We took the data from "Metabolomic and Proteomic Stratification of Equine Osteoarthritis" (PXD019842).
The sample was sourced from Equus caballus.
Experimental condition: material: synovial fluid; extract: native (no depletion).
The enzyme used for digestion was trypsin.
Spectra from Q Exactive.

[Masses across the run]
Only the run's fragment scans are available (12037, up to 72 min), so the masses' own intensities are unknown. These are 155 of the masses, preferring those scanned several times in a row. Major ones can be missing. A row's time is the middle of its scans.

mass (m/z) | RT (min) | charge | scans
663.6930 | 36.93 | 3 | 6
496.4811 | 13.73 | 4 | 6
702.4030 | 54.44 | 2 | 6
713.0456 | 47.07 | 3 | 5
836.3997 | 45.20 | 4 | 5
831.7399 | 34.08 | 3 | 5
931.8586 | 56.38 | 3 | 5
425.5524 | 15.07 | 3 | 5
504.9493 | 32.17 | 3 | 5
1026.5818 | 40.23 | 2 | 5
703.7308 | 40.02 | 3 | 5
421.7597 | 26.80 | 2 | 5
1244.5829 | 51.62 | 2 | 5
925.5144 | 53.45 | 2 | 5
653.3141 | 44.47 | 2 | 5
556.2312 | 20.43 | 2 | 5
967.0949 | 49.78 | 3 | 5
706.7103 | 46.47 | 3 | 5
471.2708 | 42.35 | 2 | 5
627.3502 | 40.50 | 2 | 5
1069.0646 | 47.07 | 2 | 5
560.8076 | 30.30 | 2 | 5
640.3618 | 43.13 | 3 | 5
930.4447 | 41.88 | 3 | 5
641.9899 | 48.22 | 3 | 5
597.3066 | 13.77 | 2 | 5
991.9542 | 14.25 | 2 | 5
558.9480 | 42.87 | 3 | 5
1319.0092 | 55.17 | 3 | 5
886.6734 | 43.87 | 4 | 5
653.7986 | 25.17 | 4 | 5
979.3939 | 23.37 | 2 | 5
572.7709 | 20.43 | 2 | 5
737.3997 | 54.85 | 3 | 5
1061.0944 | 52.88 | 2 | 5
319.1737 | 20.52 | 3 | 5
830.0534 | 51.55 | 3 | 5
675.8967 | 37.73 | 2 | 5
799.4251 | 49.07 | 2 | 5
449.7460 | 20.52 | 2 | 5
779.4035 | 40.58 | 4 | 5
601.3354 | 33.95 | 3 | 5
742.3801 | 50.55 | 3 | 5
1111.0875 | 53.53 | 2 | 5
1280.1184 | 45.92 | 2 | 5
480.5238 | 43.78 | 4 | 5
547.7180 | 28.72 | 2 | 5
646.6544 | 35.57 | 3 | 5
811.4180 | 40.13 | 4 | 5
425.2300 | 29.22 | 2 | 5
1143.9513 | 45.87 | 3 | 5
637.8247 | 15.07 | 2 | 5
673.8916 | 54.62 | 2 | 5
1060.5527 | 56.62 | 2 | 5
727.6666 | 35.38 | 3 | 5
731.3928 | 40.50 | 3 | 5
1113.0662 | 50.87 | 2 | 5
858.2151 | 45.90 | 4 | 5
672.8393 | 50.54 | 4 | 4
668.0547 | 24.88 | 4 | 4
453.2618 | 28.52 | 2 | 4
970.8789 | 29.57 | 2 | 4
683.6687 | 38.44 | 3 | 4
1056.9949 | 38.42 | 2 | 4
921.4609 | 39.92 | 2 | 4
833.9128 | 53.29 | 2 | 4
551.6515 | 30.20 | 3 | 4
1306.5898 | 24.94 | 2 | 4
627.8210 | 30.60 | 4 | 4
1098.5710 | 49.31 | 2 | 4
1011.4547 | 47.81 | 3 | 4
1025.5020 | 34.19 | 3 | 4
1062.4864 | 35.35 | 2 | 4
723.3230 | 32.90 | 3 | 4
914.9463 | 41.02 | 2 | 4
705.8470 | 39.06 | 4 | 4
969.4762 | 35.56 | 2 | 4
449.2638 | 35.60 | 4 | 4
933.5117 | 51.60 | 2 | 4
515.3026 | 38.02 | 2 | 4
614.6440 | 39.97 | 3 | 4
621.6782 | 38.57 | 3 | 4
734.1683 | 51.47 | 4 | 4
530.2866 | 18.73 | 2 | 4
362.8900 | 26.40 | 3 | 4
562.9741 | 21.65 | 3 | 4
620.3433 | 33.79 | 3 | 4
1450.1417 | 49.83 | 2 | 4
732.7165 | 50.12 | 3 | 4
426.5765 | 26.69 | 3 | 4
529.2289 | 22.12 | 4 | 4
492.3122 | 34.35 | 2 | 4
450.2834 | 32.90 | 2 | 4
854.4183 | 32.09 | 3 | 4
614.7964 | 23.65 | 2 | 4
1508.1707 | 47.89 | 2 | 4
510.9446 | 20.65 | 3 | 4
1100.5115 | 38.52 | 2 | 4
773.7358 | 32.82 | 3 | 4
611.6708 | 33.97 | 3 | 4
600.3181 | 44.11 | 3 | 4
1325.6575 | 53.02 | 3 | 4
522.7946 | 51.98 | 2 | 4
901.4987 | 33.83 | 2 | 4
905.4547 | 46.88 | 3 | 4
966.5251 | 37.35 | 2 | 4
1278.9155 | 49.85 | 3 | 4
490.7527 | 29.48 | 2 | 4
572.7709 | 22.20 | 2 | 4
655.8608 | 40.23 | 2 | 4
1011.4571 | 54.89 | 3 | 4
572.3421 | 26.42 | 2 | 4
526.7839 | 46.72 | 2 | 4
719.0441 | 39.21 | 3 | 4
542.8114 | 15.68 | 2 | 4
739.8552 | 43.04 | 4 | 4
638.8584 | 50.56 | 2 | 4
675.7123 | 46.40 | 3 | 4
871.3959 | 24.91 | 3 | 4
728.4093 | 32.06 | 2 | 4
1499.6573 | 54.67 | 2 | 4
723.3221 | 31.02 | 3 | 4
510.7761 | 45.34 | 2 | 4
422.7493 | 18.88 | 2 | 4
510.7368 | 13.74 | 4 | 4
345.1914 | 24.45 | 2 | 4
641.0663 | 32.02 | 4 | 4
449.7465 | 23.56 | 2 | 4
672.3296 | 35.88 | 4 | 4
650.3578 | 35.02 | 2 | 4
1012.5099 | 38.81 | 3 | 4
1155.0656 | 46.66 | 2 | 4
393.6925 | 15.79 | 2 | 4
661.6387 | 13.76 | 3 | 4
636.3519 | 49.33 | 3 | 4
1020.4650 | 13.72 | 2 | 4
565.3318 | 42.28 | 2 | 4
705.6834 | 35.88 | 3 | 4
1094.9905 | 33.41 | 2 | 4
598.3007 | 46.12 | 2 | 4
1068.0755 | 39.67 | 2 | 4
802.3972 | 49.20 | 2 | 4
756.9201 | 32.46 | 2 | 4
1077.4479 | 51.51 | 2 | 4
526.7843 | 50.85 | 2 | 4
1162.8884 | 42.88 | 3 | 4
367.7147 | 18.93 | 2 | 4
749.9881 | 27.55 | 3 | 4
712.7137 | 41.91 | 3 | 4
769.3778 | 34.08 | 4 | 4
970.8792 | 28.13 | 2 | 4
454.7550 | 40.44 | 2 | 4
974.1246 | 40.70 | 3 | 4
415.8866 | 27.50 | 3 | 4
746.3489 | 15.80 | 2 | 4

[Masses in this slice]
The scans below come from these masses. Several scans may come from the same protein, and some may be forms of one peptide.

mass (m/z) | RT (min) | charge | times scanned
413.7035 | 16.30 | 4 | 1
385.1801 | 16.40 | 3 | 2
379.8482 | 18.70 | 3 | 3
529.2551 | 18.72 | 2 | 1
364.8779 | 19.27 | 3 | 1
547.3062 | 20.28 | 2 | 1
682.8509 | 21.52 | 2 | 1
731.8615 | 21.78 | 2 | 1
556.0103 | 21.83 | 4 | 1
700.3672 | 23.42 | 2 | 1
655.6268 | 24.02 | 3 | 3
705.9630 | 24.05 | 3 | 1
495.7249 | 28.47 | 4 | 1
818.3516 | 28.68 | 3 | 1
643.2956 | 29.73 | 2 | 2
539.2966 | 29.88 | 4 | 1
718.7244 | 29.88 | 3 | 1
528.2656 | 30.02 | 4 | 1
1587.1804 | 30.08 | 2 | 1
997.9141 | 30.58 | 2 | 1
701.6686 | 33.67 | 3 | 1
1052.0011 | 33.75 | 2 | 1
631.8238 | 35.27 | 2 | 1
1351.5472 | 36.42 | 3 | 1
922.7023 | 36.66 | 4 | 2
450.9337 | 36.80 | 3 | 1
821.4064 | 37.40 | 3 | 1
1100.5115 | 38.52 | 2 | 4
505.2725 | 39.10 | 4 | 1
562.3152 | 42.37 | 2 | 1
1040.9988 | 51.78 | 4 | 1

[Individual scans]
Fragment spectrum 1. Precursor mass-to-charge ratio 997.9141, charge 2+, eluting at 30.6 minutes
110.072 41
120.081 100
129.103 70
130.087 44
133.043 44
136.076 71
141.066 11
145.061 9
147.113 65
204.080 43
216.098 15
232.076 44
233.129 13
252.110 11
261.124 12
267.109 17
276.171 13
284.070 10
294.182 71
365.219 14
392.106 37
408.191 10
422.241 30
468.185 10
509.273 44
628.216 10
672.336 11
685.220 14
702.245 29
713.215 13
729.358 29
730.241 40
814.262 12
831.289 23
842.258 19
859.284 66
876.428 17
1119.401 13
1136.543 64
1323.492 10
Fragment annotation: 147.113 is y1+, 294.182 is y2+, 365.219 is y3+, 422.241 is y4+, 509.273 is y5+, 672.336 is y6+, 729.358 is y7+, 876.428 is y8+, 1136.543 is y10+, 232.076 is b2+, 392.106 is b3+, 730.241 is b6+, 859.284 is b7+, 1119.401 is b9+, 1323.492 is b11+, 129.103 is y1-H2O+, 130.087 is y1-NH3+, 276.171 is y2-H2O+, 713.215 is b6-NH3+, 842.258 is b7-NH3+, 133.043 is a1+, 204.080 is a2+, 702.245 is a6+, 831.289 is a7+, 145.061 is internal-SG, 216.098 is internal-SGA, 233.129 is internal-PY-CO, 252.110 is internal-NH, 261.124 is internal-PY, 267.109 is internal-HE, 408.191 is internal-PYF, 468.185 is internal-SNHE, 110.072 is immonium H, 120.081 is immonium F, 136.076 is immonium Y
Leading candidate: C(cam)AC(cam)SNHEPYFGYSGAFK, 0.99

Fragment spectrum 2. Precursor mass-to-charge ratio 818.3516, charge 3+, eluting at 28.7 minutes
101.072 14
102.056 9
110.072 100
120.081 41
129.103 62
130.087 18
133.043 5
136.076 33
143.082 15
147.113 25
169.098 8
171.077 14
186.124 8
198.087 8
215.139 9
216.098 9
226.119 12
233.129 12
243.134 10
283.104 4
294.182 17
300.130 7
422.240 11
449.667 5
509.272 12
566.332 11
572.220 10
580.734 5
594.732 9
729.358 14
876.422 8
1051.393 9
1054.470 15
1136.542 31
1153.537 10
Against scan 1, the neutral mass is about 458.22 Da heavier. Recurring here: scan 1's y1+, y2+, y4+, y5+, y7+, y8+ and y10+.
Fragment annotation: 147.113 is y1+, 294.182 is y2+, 422.240 is y4+, 509.272 is y5+, 729.358 is y7+, 876.422 is y8+, 1136.542 is y10+, 216.098 is b2+, 1051.393 is b9+, 594.732 is b10++, 129.103 is y1-H2O+, 130.087 is y1-NH3+, 198.087 is b2-H2O+, 102.056 is immonium E, 110.072 is immonium H, 120.081 is immonium F, 133.043 is immonium C(cam), 136.076 is immonium Y
Leading candidate: (cam)-GTDKC(cam)AC(cam)SNHEPYFGYSGAFK, 0.70 or something unlisted, 0.30

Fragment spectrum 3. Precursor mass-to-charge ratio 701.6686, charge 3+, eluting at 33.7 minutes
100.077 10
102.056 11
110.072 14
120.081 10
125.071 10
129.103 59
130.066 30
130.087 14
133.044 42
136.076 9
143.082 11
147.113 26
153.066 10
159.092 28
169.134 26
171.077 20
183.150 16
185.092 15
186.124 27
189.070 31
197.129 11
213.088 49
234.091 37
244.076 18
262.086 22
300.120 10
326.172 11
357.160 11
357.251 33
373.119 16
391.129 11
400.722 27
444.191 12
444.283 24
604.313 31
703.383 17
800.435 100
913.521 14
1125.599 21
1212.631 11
Fragment annotation: 147.113 is y1+, 357.251 is y3+, 444.283 is y4+, 604.313 is y5+, 703.383 is y6+, 800.435 is y7+, 400.722 is y7++, 913.521 is y8+, 1125.599 is y10+, 1212.631 is y11+, 262.086 is b2+, 391.129 is b3+, 129.103 is y1-H2O+, 130.087 is y1-NH3+, 244.076 is b2-H2O+, 373.119 is b3-H2O+, 133.044 is a1+, 234.091 is a2+, 169.134 is internal-PV-CO, 185.092 is internal-SP, 186.124 is internal-GK, 197.129 is internal-PV, 213.088 is internal-PD, 300.120 is internal-SPD, 326.172 is internal-PDL, 357.160 is internal-PVC(cam), 444.191 is internal-PVC(cam)S, 102.056 is immonium E, 159.092 is immonium W
Leading candidate: C(cam)TEEGKWSPDLPVC(cam)SPIK, 0.99

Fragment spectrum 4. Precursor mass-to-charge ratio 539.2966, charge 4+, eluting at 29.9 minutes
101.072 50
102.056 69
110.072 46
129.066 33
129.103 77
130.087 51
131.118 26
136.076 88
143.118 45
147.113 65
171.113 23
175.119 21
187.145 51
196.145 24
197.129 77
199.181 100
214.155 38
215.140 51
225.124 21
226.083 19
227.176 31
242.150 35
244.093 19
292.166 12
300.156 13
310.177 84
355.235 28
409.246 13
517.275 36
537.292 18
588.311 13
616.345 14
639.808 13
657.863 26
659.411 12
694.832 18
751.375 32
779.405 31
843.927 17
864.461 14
Fragment annotation: 147.113 is y1+, 310.177 is y2+, 409.246 is y3+, 537.292 is y8++, 657.863 is y11++, 779.405 is y13++, 843.927 is y14++, 227.176 is b2+, 355.235 is b3+, 129.103 is y1-H2O+, 130.087 is y1-NH3+, 292.166 is y2-H2O+, 864.461 is b15-H2O++, 199.181 is a2+, 129.066 is internal-GA, 214.155 is internal-LQ-CO, 226.083 is internal-EN-H2O, 242.150 is internal-LQ, 244.093 is internal-EN, 101.072 is immonium Q, 102.056 is immonium E, 110.072 is immonium H, 136.076 is immonium Y
Leading candidate: ILQIENEGAIHREEIVYK, 0.99

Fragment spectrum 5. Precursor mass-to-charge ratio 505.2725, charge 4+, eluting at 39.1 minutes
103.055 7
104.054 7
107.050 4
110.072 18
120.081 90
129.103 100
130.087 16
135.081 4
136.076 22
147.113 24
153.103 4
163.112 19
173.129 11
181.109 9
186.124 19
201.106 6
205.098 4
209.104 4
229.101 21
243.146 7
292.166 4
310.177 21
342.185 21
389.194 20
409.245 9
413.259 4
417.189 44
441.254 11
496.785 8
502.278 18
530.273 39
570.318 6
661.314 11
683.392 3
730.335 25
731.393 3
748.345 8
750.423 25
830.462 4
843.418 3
Fragment annotation: 147.113 is y1+, 310.177 is y2+, 409.245 is y3+, 750.423 is y6+, 496.785 is y9++, 570.318 is y10++, 129.103 is y1-H2O+, 130.087 is y1-NH3+, 292.166 is y2-H2O+, 417.189 is b4-H2O+, 530.273 is b5-H2O+, 661.314 is b6-H2O+, 748.345 is b7-H2O+, 181.109 is internal-AH-CO, 186.124 is internal-GK, 201.106 is internal-PM-CO, 205.098 is internal-FG, 209.104 is internal-AH, 229.101 is internal-PM, 243.146 is internal-GGK, 342.185 is internal-PMI, 441.254 is internal-PMIV, 104.054 is immonium M, 110.072 is immonium H, 120.081 is immonium F, 136.076 is immonium Y
Leading candidate: EPAHLMSLFGGKPMIVYK, 0.90

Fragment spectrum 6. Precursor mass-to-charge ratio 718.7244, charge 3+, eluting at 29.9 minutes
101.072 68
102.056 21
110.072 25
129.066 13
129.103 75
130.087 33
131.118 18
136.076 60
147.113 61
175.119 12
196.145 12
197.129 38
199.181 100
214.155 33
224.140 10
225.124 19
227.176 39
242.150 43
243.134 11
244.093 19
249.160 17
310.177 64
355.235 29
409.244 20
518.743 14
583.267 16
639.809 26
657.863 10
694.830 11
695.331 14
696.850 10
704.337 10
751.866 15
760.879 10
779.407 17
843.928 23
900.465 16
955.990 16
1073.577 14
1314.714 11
Same neutral mass as scan 4, in a different charge state and at about the same time. Shared peaks include scan 4's b2+, b3+, y1+, y2+, y3+, y11++, y13++ and y14++.
Fragment annotation: 147.113 is y1+, 310.177 is y2+, 409.244 is y3+, 1073.577 is y8+, 1314.714 is y11+, 657.863 is y11++, 779.407 is y13++, 843.928 is y14++, 900.465 is y15++, 227.176 is b2+, 355.235 is b3+, 129.103 is y1-H2O+, 130.087 is y1-NH3+, 955.990 is y16-NH3++, 199.181 is a2+, 129.066 is internal-GA, 214.155 is internal-LQ-CO, 225.124 is internal-IE-H2O, 242.150 is internal-LQ, 243.134 is internal-IE, 244.093 is internal-EN, 101.072 is immonium Q, 102.056 is immonium E, 110.072 is immonium H, 136.076 is immonium Y
Leading candidate: ILQIENEGAIHREEIVYK, 0.99

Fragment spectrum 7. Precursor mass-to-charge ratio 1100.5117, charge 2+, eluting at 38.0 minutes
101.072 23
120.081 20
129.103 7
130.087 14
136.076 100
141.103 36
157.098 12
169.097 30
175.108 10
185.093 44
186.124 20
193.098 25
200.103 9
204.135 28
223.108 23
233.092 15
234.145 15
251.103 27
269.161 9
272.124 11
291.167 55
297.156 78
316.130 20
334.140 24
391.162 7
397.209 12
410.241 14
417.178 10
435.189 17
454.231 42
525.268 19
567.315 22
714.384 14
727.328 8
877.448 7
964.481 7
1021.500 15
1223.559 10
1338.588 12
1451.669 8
Fragment annotation: nothing assigned
Leading candidate: no confident match

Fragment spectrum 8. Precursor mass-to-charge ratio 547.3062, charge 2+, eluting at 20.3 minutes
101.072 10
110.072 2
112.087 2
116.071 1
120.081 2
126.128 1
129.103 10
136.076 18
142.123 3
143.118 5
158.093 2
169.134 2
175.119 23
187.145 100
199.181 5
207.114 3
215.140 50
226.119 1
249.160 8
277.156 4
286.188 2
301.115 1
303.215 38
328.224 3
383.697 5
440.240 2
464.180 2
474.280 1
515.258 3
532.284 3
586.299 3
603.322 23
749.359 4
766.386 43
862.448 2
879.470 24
Fragment annotation: 175.119 is y1+, 303.215 is y2+, 532.284 is y4+, 603.322 is y5+, 766.386 is y6+, 383.697 is y6++, 879.470 is y7+, 440.240 is y7++, 215.140 is b2+, 328.224 is b3+, 158.093 is y1-NH3+, 286.188 is y2-NH3+, 515.258 is y4-NH3+, 586.299 is y5-NH3+, 749.359 is y6-NH3+, 862.448 is y7-NH3+, 187.145 is a2+, 249.160 is internal-IY-CO, 277.156 is internal-IY, 301.115 is internal-ANN(deam), 464.180 is internal-YANN(deam), 112.087 is immonium R-NH3, 136.076 is immonium Y
Leading candidate: TLIYANN(deam)KR, 0.99

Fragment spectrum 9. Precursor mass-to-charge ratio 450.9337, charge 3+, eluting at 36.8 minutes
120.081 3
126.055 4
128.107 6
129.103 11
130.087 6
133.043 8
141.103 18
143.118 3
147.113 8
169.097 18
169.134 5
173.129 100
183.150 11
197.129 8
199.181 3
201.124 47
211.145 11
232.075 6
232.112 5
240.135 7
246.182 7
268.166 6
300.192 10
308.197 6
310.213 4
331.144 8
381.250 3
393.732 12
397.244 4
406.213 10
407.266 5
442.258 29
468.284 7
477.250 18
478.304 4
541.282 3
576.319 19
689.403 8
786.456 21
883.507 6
Fragment annotation: 147.113 is y1+, 246.182 is y2+, 406.213 is y3+, 477.250 is y4+, 576.319 is y5+, 689.403 is y6+, 786.456 is y7+, 393.732 is y7++, 883.507 is y8+, 442.258 is y8++, 201.124 is b2+, 300.192 is b3+, 397.244 is b4+, 468.284 is b5+, 129.103 is y1-H2O+, 130.087 is y1-NH3+, 173.129 is a2+, 141.103 is internal-PA-CO, 169.097 is internal-PA, 169.134 is internal-VP-CO, 183.150 is internal-PL-CO, 197.129 is internal-VP, 211.145 is internal-PL, 232.075 is internal-AC(cam), 268.166 is internal-VPA, 308.197 is internal-PPL, 310.213 is internal-IVP, 331.144 is internal-VAC(cam), 381.250 is internal-IVPA, 407.266 is internal-PPLV, 478.304 is internal-PPLVA, 541.282 is internal-PLVAC(cam), 133.043 is immonium C(cam)
Leading candidate: SIVPAPPLVAC(cam)VK, 0.99

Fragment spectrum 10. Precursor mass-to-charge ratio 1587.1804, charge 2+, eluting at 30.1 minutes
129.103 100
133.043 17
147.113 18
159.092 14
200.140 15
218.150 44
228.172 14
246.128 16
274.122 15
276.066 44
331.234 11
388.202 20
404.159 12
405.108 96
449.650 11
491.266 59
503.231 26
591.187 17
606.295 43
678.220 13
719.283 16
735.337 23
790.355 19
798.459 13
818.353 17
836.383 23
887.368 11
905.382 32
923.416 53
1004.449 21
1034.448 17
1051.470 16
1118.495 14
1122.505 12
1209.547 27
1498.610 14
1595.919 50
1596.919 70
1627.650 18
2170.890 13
Fragment annotation: 147.113 is y1+, 218.150 is y2+, 331.234 is y3+, 491.266 is y4+, 606.295 is y5+, 735.337 is y6+, 836.383 is y7+, 923.416 is y8+, 1051.470 is y9+, 1122.505 is y10+, 1209.547 is y11+, 1498.610 is y13+, 1627.650 is y14+, 228.172 is b2+, 388.202 is b3+, 503.231 is b4+, 818.353 is b6+, 905.382 is b7+, 1004.449 is b8+, 1118.495 is b9+, 129.103 is y1-H2O+, 200.140 is y2-H2O+, 1034.448 is y9-NH3+, 887.368 is b7-H2O+, 790.355 is a6+, 246.128 is internal-C(cam)I-CO, 274.122 is internal-C(cam)I, 276.066 is internal-C(cam)D, 404.159 is internal-KC(cam)D, 405.108 is internal-C(cam)DE, 591.187 is internal-C(cam)DEW, 133.043 is immonium C(cam), 159.092 is immonium W
Leading candidate: VKC(cam)DEWSVNSGGNIEC(cam)ESAQSTEDC(cam)IAK, 0.99

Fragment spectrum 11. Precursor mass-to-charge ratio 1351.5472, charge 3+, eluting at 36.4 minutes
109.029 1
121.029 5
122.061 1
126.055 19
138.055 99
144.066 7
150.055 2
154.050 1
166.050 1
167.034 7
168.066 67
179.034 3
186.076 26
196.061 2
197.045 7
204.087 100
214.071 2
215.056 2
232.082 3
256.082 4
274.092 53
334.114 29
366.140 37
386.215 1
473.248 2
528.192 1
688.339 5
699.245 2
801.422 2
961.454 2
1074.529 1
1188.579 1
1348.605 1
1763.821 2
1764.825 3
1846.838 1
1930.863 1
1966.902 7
Fragment annotation: nothing assigned
Leading candidate: no confident match

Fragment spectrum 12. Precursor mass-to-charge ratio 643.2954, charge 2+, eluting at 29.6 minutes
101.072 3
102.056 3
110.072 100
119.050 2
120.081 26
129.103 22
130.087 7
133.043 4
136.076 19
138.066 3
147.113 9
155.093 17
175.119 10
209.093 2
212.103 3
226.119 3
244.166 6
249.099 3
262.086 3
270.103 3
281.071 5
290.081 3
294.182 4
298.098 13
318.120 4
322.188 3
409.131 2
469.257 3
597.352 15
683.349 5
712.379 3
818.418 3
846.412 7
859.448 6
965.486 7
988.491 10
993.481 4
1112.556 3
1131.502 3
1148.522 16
Fragment annotation: 175.119 is y1+, 322.188 is y2+, 469.257 is y3+, 597.352 is y4+, 712.379 is y5+, 859.448 is y6+, 988.491 is y7+, 1148.522 is y8+, 298.098 is b2+, 1131.502 is y8-NH3+, 409.131 is b3-H2O+, 270.103 is a2+, 262.086 is internal-C(cam)E-CO, 290.081 is internal-C(cam)E, 102.056 is immonium E, 110.072 is immonium H, 120.081 is immonium F, 133.043 is immonium C(cam)
Leading candidate: HC(cam)EFDKFFR, 0.99

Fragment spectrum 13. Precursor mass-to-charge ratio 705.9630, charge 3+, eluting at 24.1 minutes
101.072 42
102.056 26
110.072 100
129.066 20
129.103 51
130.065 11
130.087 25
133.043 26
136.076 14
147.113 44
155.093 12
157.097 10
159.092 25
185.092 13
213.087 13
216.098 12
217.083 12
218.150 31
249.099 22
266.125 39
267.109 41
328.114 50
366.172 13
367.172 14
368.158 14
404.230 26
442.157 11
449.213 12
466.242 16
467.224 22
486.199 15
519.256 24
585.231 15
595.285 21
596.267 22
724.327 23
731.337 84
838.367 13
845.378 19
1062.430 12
Fragment annotation: 147.113 is y1+, 218.150 is y2+, 404.230 is y3+, 519.256 is y4+, 731.337 is y6+, 366.172 is y6++, 845.378 is y7+, 1062.430 is y9+, 266.125 is b2+, 367.172 is b3+, 466.242 is b4+, 595.285 is b5+, 724.327 is b6+, 838.367 is b7+, 129.103 is y1-H2O+, 130.087 is y1-NH3+, 249.099 is b2-NH3+, 449.213 is b4-NH3+, 185.092 is internal-PD-CO, 213.087 is internal-PD, 216.098 is internal-NT, 217.083 is internal-TD, 328.114 is internal-PDD, 442.157 is internal-NPDD, 585.231 is internal-PDDWA, 101.072 is immonium Q, 102.056 is immonium E, 110.072 is immonium H, 133.043 is immonium C(cam), 159.092 is immonium W
Leading candidate: HQTVEQ(deam)NTDGC(cam)NPDDWAK, 0.45 or HQ(deam)TVEQNTDGC(cam)NPDDWAK, 0.35 or HQTVEQN(deam)TDGC(cam)NPDDWAK, 0.05 or something unlisted, 0.15
The site of the modification is ambiguous.

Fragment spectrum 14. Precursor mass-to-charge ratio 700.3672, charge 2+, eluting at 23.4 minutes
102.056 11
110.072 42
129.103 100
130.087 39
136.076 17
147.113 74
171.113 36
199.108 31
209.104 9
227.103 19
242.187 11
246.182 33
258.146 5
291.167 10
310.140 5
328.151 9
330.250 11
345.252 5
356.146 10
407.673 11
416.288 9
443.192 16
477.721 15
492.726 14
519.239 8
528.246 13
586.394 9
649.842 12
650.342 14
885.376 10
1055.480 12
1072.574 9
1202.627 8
Fragment annotation: 147.113 is y1+, 246.182 is y2+, 345.252 is y3+, 416.288 is y4+, 586.394 is y6+, 1072.574 is y10+, 649.842 is y12++, 199.108 is b2+, 328.151 is b3+, 407.673 is b7++, 885.376 is b8+, 443.192 is b8++, 492.726 is b9++, 1055.480 is b10+, 528.246 is b10++, 129.103 is y1-H2O+, 130.087 is y1-NH3+, 310.140 is b3-H2O+, 519.239 is b10-H2O++, 171.113 is a2+, 209.104 is internal-HA, 227.103 is internal-PE, 356.146 is internal-PEE, 102.056 is immonium E, 110.072 is immonium H, 136.076 is immonium Y, 650.342 is y12++ iso1
Leading candidate: TPEEGYHAVAVVK, 0.99

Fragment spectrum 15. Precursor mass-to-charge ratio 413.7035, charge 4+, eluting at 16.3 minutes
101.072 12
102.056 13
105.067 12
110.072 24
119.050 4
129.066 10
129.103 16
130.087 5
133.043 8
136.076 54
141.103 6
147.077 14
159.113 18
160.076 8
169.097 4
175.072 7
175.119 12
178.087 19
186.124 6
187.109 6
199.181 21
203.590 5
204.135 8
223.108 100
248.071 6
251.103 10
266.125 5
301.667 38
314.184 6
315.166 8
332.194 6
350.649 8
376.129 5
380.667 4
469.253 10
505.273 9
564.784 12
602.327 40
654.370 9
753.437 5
Fragment annotation: 204.135 is y2+, 332.194 is y3+, 469.253 is y4+, 654.370 is y5+, 753.437 is y6+, 564.784 is y9++, 251.103 is b2+, 129.103 is y1-H2O+, 130.087 is y1-NH3+, 186.124 is y2-H2O+, 187.109 is y2-NH3+, 314.184 is y3-H2O+, 315.166 is y3-NH3+, 223.108 is a2+, 147.077 is internal-SS-CO, 175.072 is internal-SS, 248.071 is internal-SC(cam), 266.125 is internal-HQ, 376.129 is internal-SC(cam)Q, 101.072 is immonium Q, 110.072 is immonium H, 133.043 is immonium C(cam), 136.076 is immonium Y
Leading candidate: SYSSVSC(cam)QVK(cam)HQGK, 0.70 or SYSSVSC(cam)QVKH(cam)QGK, 0.05 or something unlisted, 0.25
The site of the modification is ambiguous.

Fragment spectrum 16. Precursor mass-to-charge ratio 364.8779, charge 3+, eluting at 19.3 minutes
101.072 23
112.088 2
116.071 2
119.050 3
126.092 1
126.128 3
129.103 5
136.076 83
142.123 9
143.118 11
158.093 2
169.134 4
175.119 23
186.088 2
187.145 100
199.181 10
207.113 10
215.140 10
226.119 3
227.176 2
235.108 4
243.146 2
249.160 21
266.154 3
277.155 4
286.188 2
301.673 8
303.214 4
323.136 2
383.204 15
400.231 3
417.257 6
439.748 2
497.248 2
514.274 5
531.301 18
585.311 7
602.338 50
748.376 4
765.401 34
Relative to scan 8, the neutral mass is about 0.99 Da lighter. The peaks in common include that scan's b2+, y1+ and y2+. Moved by the same mass, divided by the ion's charge: that scan's y4+ to 531.301, y5+ to 602.338, y6+ to 765.401, y6++ to 383.204, y7++ to 439.748.
Fragment annotation: 175.119 is y1+, 303.214 is y2+, 417.257 is y3+, 531.301 is y4+, 266.154 is y4++, 602.338 is y5+, 301.673 is y5++, 765.401 is y6+, 383.204 is y6++, 439.748 is y7++, 215.140 is b2+, 158.093 is y1-NH3+, 286.188 is y2-NH3+, 400.231 is y3-NH3+, 514.274 is y4-NH3+, 585.311 is y5-NH3+, 748.376 is y6-NH3+, 187.145 is a2+, 186.088 is internal-AN, 199.181 is internal-LI-CO, 207.113 is internal-YA-CO, 227.176 is internal-LI, 235.108 is internal-YA, 243.146 is internal-NK, 249.160 is internal-IY-CO, 277.155 is internal-IY, 112.088 is immonium R-NH3, 136.076 is immonium Y
Leading candidate: TLIYANNKR, 0.99

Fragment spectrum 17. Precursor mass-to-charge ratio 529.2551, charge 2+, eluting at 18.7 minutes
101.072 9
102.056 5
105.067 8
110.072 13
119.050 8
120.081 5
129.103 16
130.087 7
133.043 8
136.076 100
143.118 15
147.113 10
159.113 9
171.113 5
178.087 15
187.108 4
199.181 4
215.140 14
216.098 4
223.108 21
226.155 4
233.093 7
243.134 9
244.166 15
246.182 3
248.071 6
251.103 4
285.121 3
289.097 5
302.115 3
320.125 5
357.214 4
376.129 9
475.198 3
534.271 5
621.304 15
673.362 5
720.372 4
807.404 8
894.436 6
Fragment annotation: 147.113 is y1+, 246.182 is y2+, 534.271 is y4+, 621.304 is y5+, 720.372 is y6+, 807.404 is y7+, 894.436 is y8+, 251.103 is b2+, 129.103 is y1-H2O+, 130.087 is y1-NH3+, 357.214 is y3-NH3+, 233.093 is b2-H2O+, 320.125 is b3-H2O+, 223.108 is a2+, 159.113 is internal-SV-CO, 187.108 is internal-SV, 248.071 is internal-SC(cam), 289.097 is internal-C(cam)Q, 376.129 is internal-SC(cam)Q, 475.198 is internal-VSC(cam)Q, 101.072 is immonium Q, 133.043 is immonium C(cam), 136.076 is immonium Y
Leading candidate: YSSVSC(cam)QVK, 0.99

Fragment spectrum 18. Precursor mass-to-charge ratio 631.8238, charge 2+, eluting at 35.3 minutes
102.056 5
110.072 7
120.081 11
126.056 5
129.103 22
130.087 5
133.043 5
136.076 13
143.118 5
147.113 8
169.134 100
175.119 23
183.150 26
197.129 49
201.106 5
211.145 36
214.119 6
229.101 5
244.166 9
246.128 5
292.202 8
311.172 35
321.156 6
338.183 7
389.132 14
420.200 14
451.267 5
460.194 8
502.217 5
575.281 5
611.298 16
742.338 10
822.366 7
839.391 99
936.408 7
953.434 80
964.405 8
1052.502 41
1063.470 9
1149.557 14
Fragment annotation: 175.119 is y1+, 338.183 is y2+, 451.267 is y3+, 611.298 is y4+, 742.338 is y5+, 839.391 is y6+, 420.200 is y6++, 953.434 is y7+, 1052.502 is y8+, 1149.557 is y9+, 575.281 is y9++, 211.145 is b2+, 321.156 is y2-NH3+, 822.366 is y6-NH3+, 936.408 is y7-NH3+, 292.202 is b3-H2O+, 183.150 is a2+, 169.134 is internal-PV-CO, 197.129 is internal-PV, 201.106 is internal-PM-CO, 214.119 is internal-VN, 229.101 is internal-PM, 311.172 is internal-PVN, 389.132 is internal-PMC(cam), 502.217 is internal-PMC(cam)I, 133.043 is immonium C(cam), 136.076 is immonium Y
Leading candidate: IPVNPMC(cam)IYR, 0.99

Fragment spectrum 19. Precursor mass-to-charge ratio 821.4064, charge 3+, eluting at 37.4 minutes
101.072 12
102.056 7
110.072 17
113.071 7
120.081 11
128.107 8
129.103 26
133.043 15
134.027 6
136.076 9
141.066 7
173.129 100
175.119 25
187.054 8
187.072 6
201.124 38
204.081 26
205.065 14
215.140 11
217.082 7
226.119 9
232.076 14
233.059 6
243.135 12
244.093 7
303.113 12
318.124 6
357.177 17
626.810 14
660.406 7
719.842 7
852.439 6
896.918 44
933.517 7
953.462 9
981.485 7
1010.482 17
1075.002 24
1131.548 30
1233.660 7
Fragment annotation: 175.119 is y1+, 852.439 is y6+, 981.485 is y7+, 626.810 is y9++, 719.842 is y11++, 896.918 is y14++, 953.462 is y15++, 1010.482 is y16++, 1075.002 is y17++, 1131.548 is y18++, 201.124 is b2+, 318.124 is y2-NH3+, 173.129 is a2+, 187.072 is internal-AD, 215.140 is internal-LE-CO, 226.119 is internal-PQ, 243.135 is internal-LE, 244.093 is internal-EN, 357.177 is internal-LEN, 101.072 is immonium Q, 102.056 is immonium E, 133.043 is immonium C(cam), 136.076 is immonium Y
Leading candidate: TVLENLPQEADRDEYQLLC(cam)R, 0.99

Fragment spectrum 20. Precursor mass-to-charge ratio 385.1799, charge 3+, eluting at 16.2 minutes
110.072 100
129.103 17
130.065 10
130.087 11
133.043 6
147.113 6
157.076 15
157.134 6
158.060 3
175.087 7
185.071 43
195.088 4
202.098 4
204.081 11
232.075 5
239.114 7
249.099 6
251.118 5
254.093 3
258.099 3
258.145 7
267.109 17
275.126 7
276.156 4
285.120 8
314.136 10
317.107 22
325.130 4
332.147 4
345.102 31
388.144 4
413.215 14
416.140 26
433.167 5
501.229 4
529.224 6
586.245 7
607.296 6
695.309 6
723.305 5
Fragment annotation: 147.113 is y1+, 276.156 is y2+, 413.215 is y3+, 607.296 is y5+, 129.103 is y1-H2O+, 130.087 is y1-NH3+, 258.145 is y2-H2O+, 130.065 is y2-NH3++, 345.102 is b2-H2O+, 416.140 is b3-H2O+, 529.224 is b4-H2O+, 586.245 is b5-H2O+, 723.305 is b6-H2O+, 175.087 is a1+, 195.088 is internal-GH, 204.081 is internal-C(cam)A-CO, 232.075 is internal-C(cam)A, 239.114 is internal-HE-CO, 249.099 is internal-HE-H2O, 267.109 is internal-HE, 275.126 is internal-HH, 332.147 is internal-GHH, 110.072 is immonium H, 133.043 is immonium C(cam)
Leading candidate: W(ox)C(cam)AIGHHEK, 0.50 or something unlisted, 0.50

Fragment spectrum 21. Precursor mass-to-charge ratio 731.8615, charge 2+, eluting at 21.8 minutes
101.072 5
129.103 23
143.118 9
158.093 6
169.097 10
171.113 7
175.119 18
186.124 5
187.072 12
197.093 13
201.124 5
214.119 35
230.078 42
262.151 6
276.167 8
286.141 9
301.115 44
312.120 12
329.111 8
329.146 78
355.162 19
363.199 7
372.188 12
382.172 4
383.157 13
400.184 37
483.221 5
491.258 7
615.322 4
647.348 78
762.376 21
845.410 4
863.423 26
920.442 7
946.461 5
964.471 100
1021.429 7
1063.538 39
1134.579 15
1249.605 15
Fragment annotation: 175.119 is y1+, 276.167 is y2+, 363.199 is y3+, 491.258 is y4+, 647.348 is y6+, 762.376 is y7+, 863.423 is y8+, 964.471 is y9+, 1063.538 is y10+, 1134.579 is y11+, 1249.605 is y12+, 214.119 is b2+, 329.146 is b3+, 400.184 is b4+, 158.093 is y1-NH3+, 845.410 is y8-H2O+, 946.461 is y9-H2O+, 197.093 is b2-NH3+, 312.120 is b3-NH3+, 382.172 is b4-H2O+, 383.157 is b4-NH3+, 186.124 is a2+, 372.188 is a4+, 143.118 is internal-AV-CO, 171.113 is internal-AV, 187.072 is internal-DA, 201.124 is internal-VT, 230.078 is internal-ND, 286.141 is internal-DAV, 301.115 is internal-NDA, 101.072 is immonium Q
Leading candidate: VNDAVTTDGVQSTR, 0.75 or something unlisted, 0.25

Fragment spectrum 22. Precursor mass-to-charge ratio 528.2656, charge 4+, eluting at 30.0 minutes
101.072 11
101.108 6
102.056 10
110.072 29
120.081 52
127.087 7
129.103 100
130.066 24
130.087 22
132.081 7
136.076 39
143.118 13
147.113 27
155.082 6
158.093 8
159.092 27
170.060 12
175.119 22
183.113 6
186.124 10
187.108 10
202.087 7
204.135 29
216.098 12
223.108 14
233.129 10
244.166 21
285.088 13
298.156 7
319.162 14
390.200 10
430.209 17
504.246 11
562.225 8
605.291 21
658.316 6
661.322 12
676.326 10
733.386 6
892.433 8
Fragment annotation: 147.113 is y1+, 204.135 is y2+, 319.162 is y3+, 390.200 is y4+, 504.246 is y5+, 605.291 is y6+, 676.326 is y7+, 158.093 is b2++, 430.209 is b3+, 661.322 is b11++, 129.103 is y1-H2O+, 130.087 is y1-NH3+, 186.124 is y2-H2O+, 187.108 is y2-NH3+, 658.316 is y7-H2O+, 298.156 is b2-NH3+, 101.108 is a1+, 216.098 is internal-TN, 101.072 is immonium Q, 120.081 is immonium F, 136.076 is immonium Y, 159.092 is immonium W
Leading candidate: KWDPYKQGFGNIATNADGK, 0.99

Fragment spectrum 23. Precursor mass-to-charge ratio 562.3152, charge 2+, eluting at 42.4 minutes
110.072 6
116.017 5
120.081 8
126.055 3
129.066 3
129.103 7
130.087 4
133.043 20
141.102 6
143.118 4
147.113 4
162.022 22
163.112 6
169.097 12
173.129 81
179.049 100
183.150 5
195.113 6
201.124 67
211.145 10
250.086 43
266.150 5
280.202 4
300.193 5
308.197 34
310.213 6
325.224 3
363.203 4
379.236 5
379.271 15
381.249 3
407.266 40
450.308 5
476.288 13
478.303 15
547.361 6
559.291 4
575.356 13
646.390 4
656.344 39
Relative to scan 9, this peptide measures about 227.16 Da lighter. Recurring here: that scan's b2+ and b3+. Shifted by that mass: that scan's y3+ to 179.049 (y1+ here), y4+ to 250.086 (y2+ here), y7+ to 559.291 (y5+ here), y8+ to 656.344 (y6+ here).
Fragment annotation: 179.049 is y1+, 250.086 is y2+, 559.291 is y5+, 656.344 is y6+, 201.124 is b2+, 300.193 is b3+, 379.236 is b4-H2O+, 173.129 is a2+, 141.102 is internal-PA-CO, 169.097 is internal-PA, 183.150 is internal-PL-CO, 195.113 is internal-PP, 211.145 is internal-PL, 266.150 is internal-PAP, 308.197 is internal-PPL, 310.213 is internal-IVP, 363.203 is internal-PAPP, 381.249 is internal-IVPA, 407.266 is internal-PPLV, 476.288 is internal-PAPPL, 478.303 is internal-PPLVA, 575.356 is internal-PAPPLV, 133.043 is immonium C(cam)
Leading candidate: SIVPAPPLVAC(cam), 0.99

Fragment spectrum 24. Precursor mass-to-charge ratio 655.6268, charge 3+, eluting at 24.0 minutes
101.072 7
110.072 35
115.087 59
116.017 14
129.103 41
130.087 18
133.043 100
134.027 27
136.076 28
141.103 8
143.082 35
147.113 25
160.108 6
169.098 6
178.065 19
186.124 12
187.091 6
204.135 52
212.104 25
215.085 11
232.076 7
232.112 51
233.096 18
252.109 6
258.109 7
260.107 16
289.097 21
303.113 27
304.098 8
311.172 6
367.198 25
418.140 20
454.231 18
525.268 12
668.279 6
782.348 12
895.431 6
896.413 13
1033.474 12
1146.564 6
Fragment annotation: 147.113 is y1+, 204.135 is y2+, 367.198 is y3+, 454.231 is y4+, 525.268 is y5+, 896.413 is y8+, 1033.474 is y9+, 1146.564 is y10+, 782.348 is y13++, 143.082 is b2+, 303.113 is b3+, 129.103 is y1-H2O+, 130.087 is y1-NH3+, 186.124 is y2-H2O+, 115.087 is a2+, 232.076 is internal-AC(cam), 232.112 is internal-C(cam)V-CO, 258.109 is internal-QE, 260.107 is internal-C(cam)V, 289.097 is internal-C(cam)Q, 418.140 is internal-C(cam)QE, 101.072 is immonium Q, 110.072 is immonium H, 133.043 is immonium C(cam), 136.076 is immonium Y
Leading candidate: AAC(cam)VC(cam)QELHN(deam)QQASYGK, 0.55 or AAC(cam)VC(cam)QELHNQ(deam)QASYGK, 0.25 or AAC(cam)VC(cam)QELHNQQ(deam)ASYGK, 0.20
The site of the modification is ambiguous.

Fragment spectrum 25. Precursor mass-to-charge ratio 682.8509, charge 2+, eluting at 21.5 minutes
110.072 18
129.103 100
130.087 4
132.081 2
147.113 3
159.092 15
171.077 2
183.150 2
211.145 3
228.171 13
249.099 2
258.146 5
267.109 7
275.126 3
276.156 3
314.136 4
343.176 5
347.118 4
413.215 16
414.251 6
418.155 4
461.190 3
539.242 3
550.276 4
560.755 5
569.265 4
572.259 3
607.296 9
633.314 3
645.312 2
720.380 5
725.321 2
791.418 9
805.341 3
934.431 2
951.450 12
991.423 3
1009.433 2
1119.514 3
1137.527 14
Fragment annotation: 147.113 is y1+, 276.156 is y2+, 413.215 is y3+, 550.276 is y4+, 607.296 is y5+, 720.380 is y6+, 791.418 is y7+, 951.450 is y8+, 1137.527 is y9+, 569.265 is y9++, 633.314 is y10++, 228.171 is b2+, 414.251 is b3+, 645.312 is b5+, 129.103 is y1-H2O+, 130.087 is y1-NH3+, 258.146 is y2-H2O+, 1119.514 is y9-H2O+, 560.755 is y9-NH3++, 211.145 is b2-NH3+, 249.099 is internal-HE-H2O, 267.109 is internal-HE, 275.126 is internal-HH, 347.118 is internal-WC(cam), 418.155 is internal-WC(cam)A, 461.190 is internal-GHHE, 110.072 is immonium H, 159.092 is immonium W
Leading candidate: VKWC(cam)AIGHHEK, 0.99

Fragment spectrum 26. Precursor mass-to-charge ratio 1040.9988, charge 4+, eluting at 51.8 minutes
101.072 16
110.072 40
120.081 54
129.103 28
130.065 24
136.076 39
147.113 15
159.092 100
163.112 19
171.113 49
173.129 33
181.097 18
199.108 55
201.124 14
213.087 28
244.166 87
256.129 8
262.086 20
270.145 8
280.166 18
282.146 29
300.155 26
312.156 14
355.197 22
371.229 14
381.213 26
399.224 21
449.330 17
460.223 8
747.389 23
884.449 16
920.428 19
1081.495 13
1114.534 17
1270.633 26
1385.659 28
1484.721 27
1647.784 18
Fragment annotation: 147.113 is y1+, 244.166 is y2+, 747.389 is y7+, 884.449 is y8+, 1114.534 is y10+, 1270.633 is y12+, 1385.659 is y13+, 1484.721 is y14+, 1647.784 is y15+, 199.108 is b2+, 300.155 is b3+, 399.224 is b4+, 920.428 is b17++, 129.103 is y1-H2O+, 355.197 is y3-H2O+, 181.097 is b2-H2O+, 282.146 is b3-H2O+, 381.213 is b4-H2O+, 171.113 is a2+, 371.229 is a4+, 173.129 is internal-TV-CO, 201.124 is internal-TV, 213.087 is internal-PD, 262.086 is internal-TC(cam), 312.156 is internal-PDV, 460.223 is internal-VTC(cam)V, 101.072 is immonium Q, 110.072 is immonium H, 120.081 is immonium F, 136.076 is immonium Y, 159.092 is immonium W
Leading candidate: TPTVTC(cam)VVVDVGHDFPDVQFNWYVDGVETHTATTEPK, 0.90

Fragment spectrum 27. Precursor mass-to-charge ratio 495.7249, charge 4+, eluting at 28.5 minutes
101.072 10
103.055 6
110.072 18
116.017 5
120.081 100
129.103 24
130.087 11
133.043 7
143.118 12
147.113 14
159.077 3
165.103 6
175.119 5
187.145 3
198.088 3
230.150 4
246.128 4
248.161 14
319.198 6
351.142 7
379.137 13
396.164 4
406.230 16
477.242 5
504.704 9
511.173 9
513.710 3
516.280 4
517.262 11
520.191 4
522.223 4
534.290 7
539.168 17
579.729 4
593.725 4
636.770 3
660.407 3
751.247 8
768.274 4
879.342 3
Fragment annotation: nothing assigned
Leading candidate: unidentified

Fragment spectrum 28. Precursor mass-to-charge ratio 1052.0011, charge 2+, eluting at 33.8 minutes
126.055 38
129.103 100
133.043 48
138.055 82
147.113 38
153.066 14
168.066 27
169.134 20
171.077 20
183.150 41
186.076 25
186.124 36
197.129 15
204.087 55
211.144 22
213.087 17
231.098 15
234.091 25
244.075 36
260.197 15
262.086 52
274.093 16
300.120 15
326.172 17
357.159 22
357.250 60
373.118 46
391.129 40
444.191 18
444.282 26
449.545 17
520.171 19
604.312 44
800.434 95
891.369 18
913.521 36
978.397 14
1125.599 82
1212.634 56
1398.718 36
Same neutral mass as scan 3, in a different charge state and at about the same time. Recurring here: scan 3's y1+, y3+, y4+, y5+, y7+, y8+, y10+ and y11+.
Fragment annotation: 147.113 is y1+, 260.197 is y2+, 357.250 is y3+, 444.282 is y4+, 604.312 is y5+, 800.434 is y7+, 913.521 is y8+, 1125.599 is y10+, 1212.634 is y11+, 1398.718 is y12+, 262.086 is b2+, 391.129 is b3+, 520.171 is b4+, 891.369 is b7+, 978.397 is b8+, 129.103 is y1-H2O+, 244.075 is b2-H2O+, 373.118 is b3-H2O+, 133.043 is a1+, 234.091 is a2+, 169.134 is internal-PV-CO, 183.150 is internal-LP-CO, 186.124 is internal-GK, 197.129 is internal-PV, 211.144 is internal-LP, 213.087 is internal-PD, 231.098 is internal-TE, 300.120 is internal-SPD, 326.172 is internal-PDL, 357.159 is internal-PVC(cam), 444.191 is internal-PVC(cam)S
Leading candidate: C(cam)TEEGKWSPDLPVC(cam)SPIK, 0.99

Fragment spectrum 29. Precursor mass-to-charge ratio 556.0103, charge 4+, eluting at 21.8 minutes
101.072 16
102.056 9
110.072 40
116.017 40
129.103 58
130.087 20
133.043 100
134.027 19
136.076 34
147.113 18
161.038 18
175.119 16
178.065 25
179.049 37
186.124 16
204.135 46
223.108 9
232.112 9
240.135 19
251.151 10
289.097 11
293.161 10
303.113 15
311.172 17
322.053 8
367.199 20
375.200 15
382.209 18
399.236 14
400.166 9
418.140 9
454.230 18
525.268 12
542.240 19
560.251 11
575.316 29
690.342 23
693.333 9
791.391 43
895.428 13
Fragment annotation: 147.113 is y1+, 204.135 is y2+, 367.199 is y3+, 454.230 is y4+, 525.268 is y5+, 895.428 is y8+, 560.251 is b5+, 129.103 is y1-H2O+, 130.087 is y1-NH3+, 186.124 is y2-H2O+, 693.333 is y12-NH3++, 240.135 is b2-H2O+, 311.172 is b3-H2O+, 382.209 is b4-H2O+, 542.240 is b5-H2O+, 102.056 is a1+, 303.113 is internal-AAC(cam), 418.140 is internal-C(cam)QE, 101.072 is immonium Q, 110.072 is immonium H, 133.043 is immonium C(cam), 136.076 is immonium Y
Leading candidate: EKAAC(cam)VC(cam)QELHNQQASYGK, 0.90

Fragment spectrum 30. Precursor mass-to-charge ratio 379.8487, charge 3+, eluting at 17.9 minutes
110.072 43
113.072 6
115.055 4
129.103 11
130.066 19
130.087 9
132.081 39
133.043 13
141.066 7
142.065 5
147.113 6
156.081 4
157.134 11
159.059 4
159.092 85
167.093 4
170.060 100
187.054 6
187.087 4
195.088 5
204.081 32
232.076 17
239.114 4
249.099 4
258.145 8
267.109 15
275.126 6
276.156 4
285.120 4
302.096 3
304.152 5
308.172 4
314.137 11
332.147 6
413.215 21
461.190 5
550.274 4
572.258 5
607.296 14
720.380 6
Against scan 25, this peptide measures about 227.16 Da lighter. Shared peaks include that scan's y1+, y2+, y3+, y4+, y5+ and y6+.
Fragment annotation: 147.113 is y1+, 276.156 is y2+, 413.215 is y3+, 550.274 is y4+, 607.296 is y5+, 304.152 is y5++, 720.380 is y6+, 129.103 is y1-H2O+, 130.087 is y1-NH3+, 258.145 is y2-H2O+, 308.172 is internal-IGH, 332.147 is internal-GHH, 461.190 is internal-GHHE, 110.072 is immonium H, 133.043 is immonium C(cam), 159.092 is immonium W
Leading candidate: WC(cam)AIGHHEK, 0.99

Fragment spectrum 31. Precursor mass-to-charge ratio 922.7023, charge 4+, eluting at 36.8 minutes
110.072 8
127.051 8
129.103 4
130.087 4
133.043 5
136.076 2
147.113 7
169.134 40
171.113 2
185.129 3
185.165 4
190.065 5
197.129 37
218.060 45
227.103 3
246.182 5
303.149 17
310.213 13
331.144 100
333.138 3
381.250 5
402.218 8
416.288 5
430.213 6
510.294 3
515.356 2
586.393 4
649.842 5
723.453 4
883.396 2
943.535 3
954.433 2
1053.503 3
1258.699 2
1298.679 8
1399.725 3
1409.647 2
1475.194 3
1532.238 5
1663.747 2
Compared with scan 14, the neutral mass is about 2288.06 Da heavier. Recurring here: scan 14's y1+, y2+, y4+, y6+ and y12++.
Fragment annotation: 147.113 is y1+, 246.182 is y2+, 416.288 is y4+, 515.356 is y5+, 586.393 is y6+, 723.453 is y7+, 943.535 is y9+, 1298.679 is y12+, 649.842 is y12++, 1399.725 is y13+, 1475.194 is y27++, 218.060 is b2+, 331.144 is b3+, 430.213 is b4+, 129.103 is y1-H2O+, 130.087 is y1-NH3+, 133.043 is a1+, 190.065 is a2+, 303.149 is a3+, 402.218 is a4+, 169.134 is internal-VP-CO, 171.113 is internal-GL, 185.129 is internal-LA, 197.129 is internal-VP, 227.103 is internal-PE, 310.213 is internal-LVP, 381.250 is internal-PVLA, 510.294 is internal-PVLAE, 110.072 is immonium H, 136.076 is immonium Y
Leading candidate: C(cam)GLVPVLAENYETRPGSAC(cam)VDTPEEGYHAVAVVK, 0.90

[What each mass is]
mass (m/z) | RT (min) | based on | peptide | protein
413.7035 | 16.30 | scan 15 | SYSSVSC(cam)QVK(cam)HQGK (uncertain) | IGL, if the peptide is right
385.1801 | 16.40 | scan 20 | W(ox)C(cam)AIGHHEK (uncertain) | TF, if the peptide is right
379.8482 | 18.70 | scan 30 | WC(cam)AIGHHEK | TF
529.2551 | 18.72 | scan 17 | YSSVSC(cam)QVK | IGL
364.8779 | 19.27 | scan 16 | TLIYANNKR | a variant or close relative of IGL
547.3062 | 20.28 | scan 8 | TLIYANN(deam)KR | a variant or close relative of IGL
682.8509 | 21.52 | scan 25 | VKWC(cam)AIGHHEK | TF
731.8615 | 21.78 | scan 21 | VNDAVTTDGVQSTR (uncertain) | -
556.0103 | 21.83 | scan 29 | EKAAC(cam)VC(cam)QELHNQQASYGK | TF
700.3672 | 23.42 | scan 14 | TPEEGYHAVAVVK | TF
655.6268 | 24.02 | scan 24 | AAC(cam)VC(cam)QELHN(deam)QQASYGK (site uncertain) | TF
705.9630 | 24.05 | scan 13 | HQTVEQ(deam)NTDGC(cam)NPDDWAK (site uncertain) | a variant or close relative of TF
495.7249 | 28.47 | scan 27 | unknown | -
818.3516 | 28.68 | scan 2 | (cam)-GTDKC(cam)AC(cam)SNHEPYFGYSGAFK (uncertain) | TF, if the peptide is right
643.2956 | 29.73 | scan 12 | HC(cam)EFDKFFR | TF
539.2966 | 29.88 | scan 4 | ILQIENEGAIHREEIVYK | C4a anaphylatoxin (A0A9L0R7H5)
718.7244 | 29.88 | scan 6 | ILQIENEGAIHREEIVYK | C4a anaphylatoxin (A0A9L0R7H5)
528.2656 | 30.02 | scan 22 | KWDPYKQGFGNIATNADGK | FGB
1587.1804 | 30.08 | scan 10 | VKC(cam)DEWSVNSGGNIEC(cam)ESAQSTEDC(cam)IAK | TF
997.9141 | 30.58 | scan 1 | C(cam)AC(cam)SNHEPYFGYSGAFK | TF
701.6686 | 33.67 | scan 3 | C(cam)TEEGKWSPDLPVC(cam)SPIK | APOH
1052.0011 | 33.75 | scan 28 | C(cam)TEEGKWSPDLPVC(cam)SPIK | APOH
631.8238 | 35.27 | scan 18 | IPVNPMC(cam)IYR | SERPINC1
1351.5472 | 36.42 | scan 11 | unknown | -
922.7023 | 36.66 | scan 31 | C(cam)GLVPVLAENYETRPGSAC(cam)VDTPEEGYHAVAVVK | a variant or close relative of TF
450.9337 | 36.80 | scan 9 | SIVPAPPLVAC(cam)VK | TF
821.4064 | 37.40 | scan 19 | TVLENLPQEADRDEYQLLC(cam)R | TF
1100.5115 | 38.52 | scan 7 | unknown | -
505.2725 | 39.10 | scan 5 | EPAHLMSLFGGKPMIVYK | GSN
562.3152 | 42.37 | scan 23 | SIVPAPPLVAC(cam) | TF
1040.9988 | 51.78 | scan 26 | TPTVTC(cam)VVVDVGHDFPDVQFNWYVDGVETHTATTEPK | IGHM

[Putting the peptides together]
- Scans 1, 9, 10, 12, 13, 14, 19, 23, 24, 25, 29, 30 and 31: 13 peptides of Serotransferrin (TF, P27425) or of its close relatives. Scans 2 and 20 may belong here too.
- Scans 8, 16 and 17: 2 peptides of Immmunoglobulin lambda light chain variable region (IGL, A0A0A1E6K4) or of its close relatives. Scan 15 may belong here too.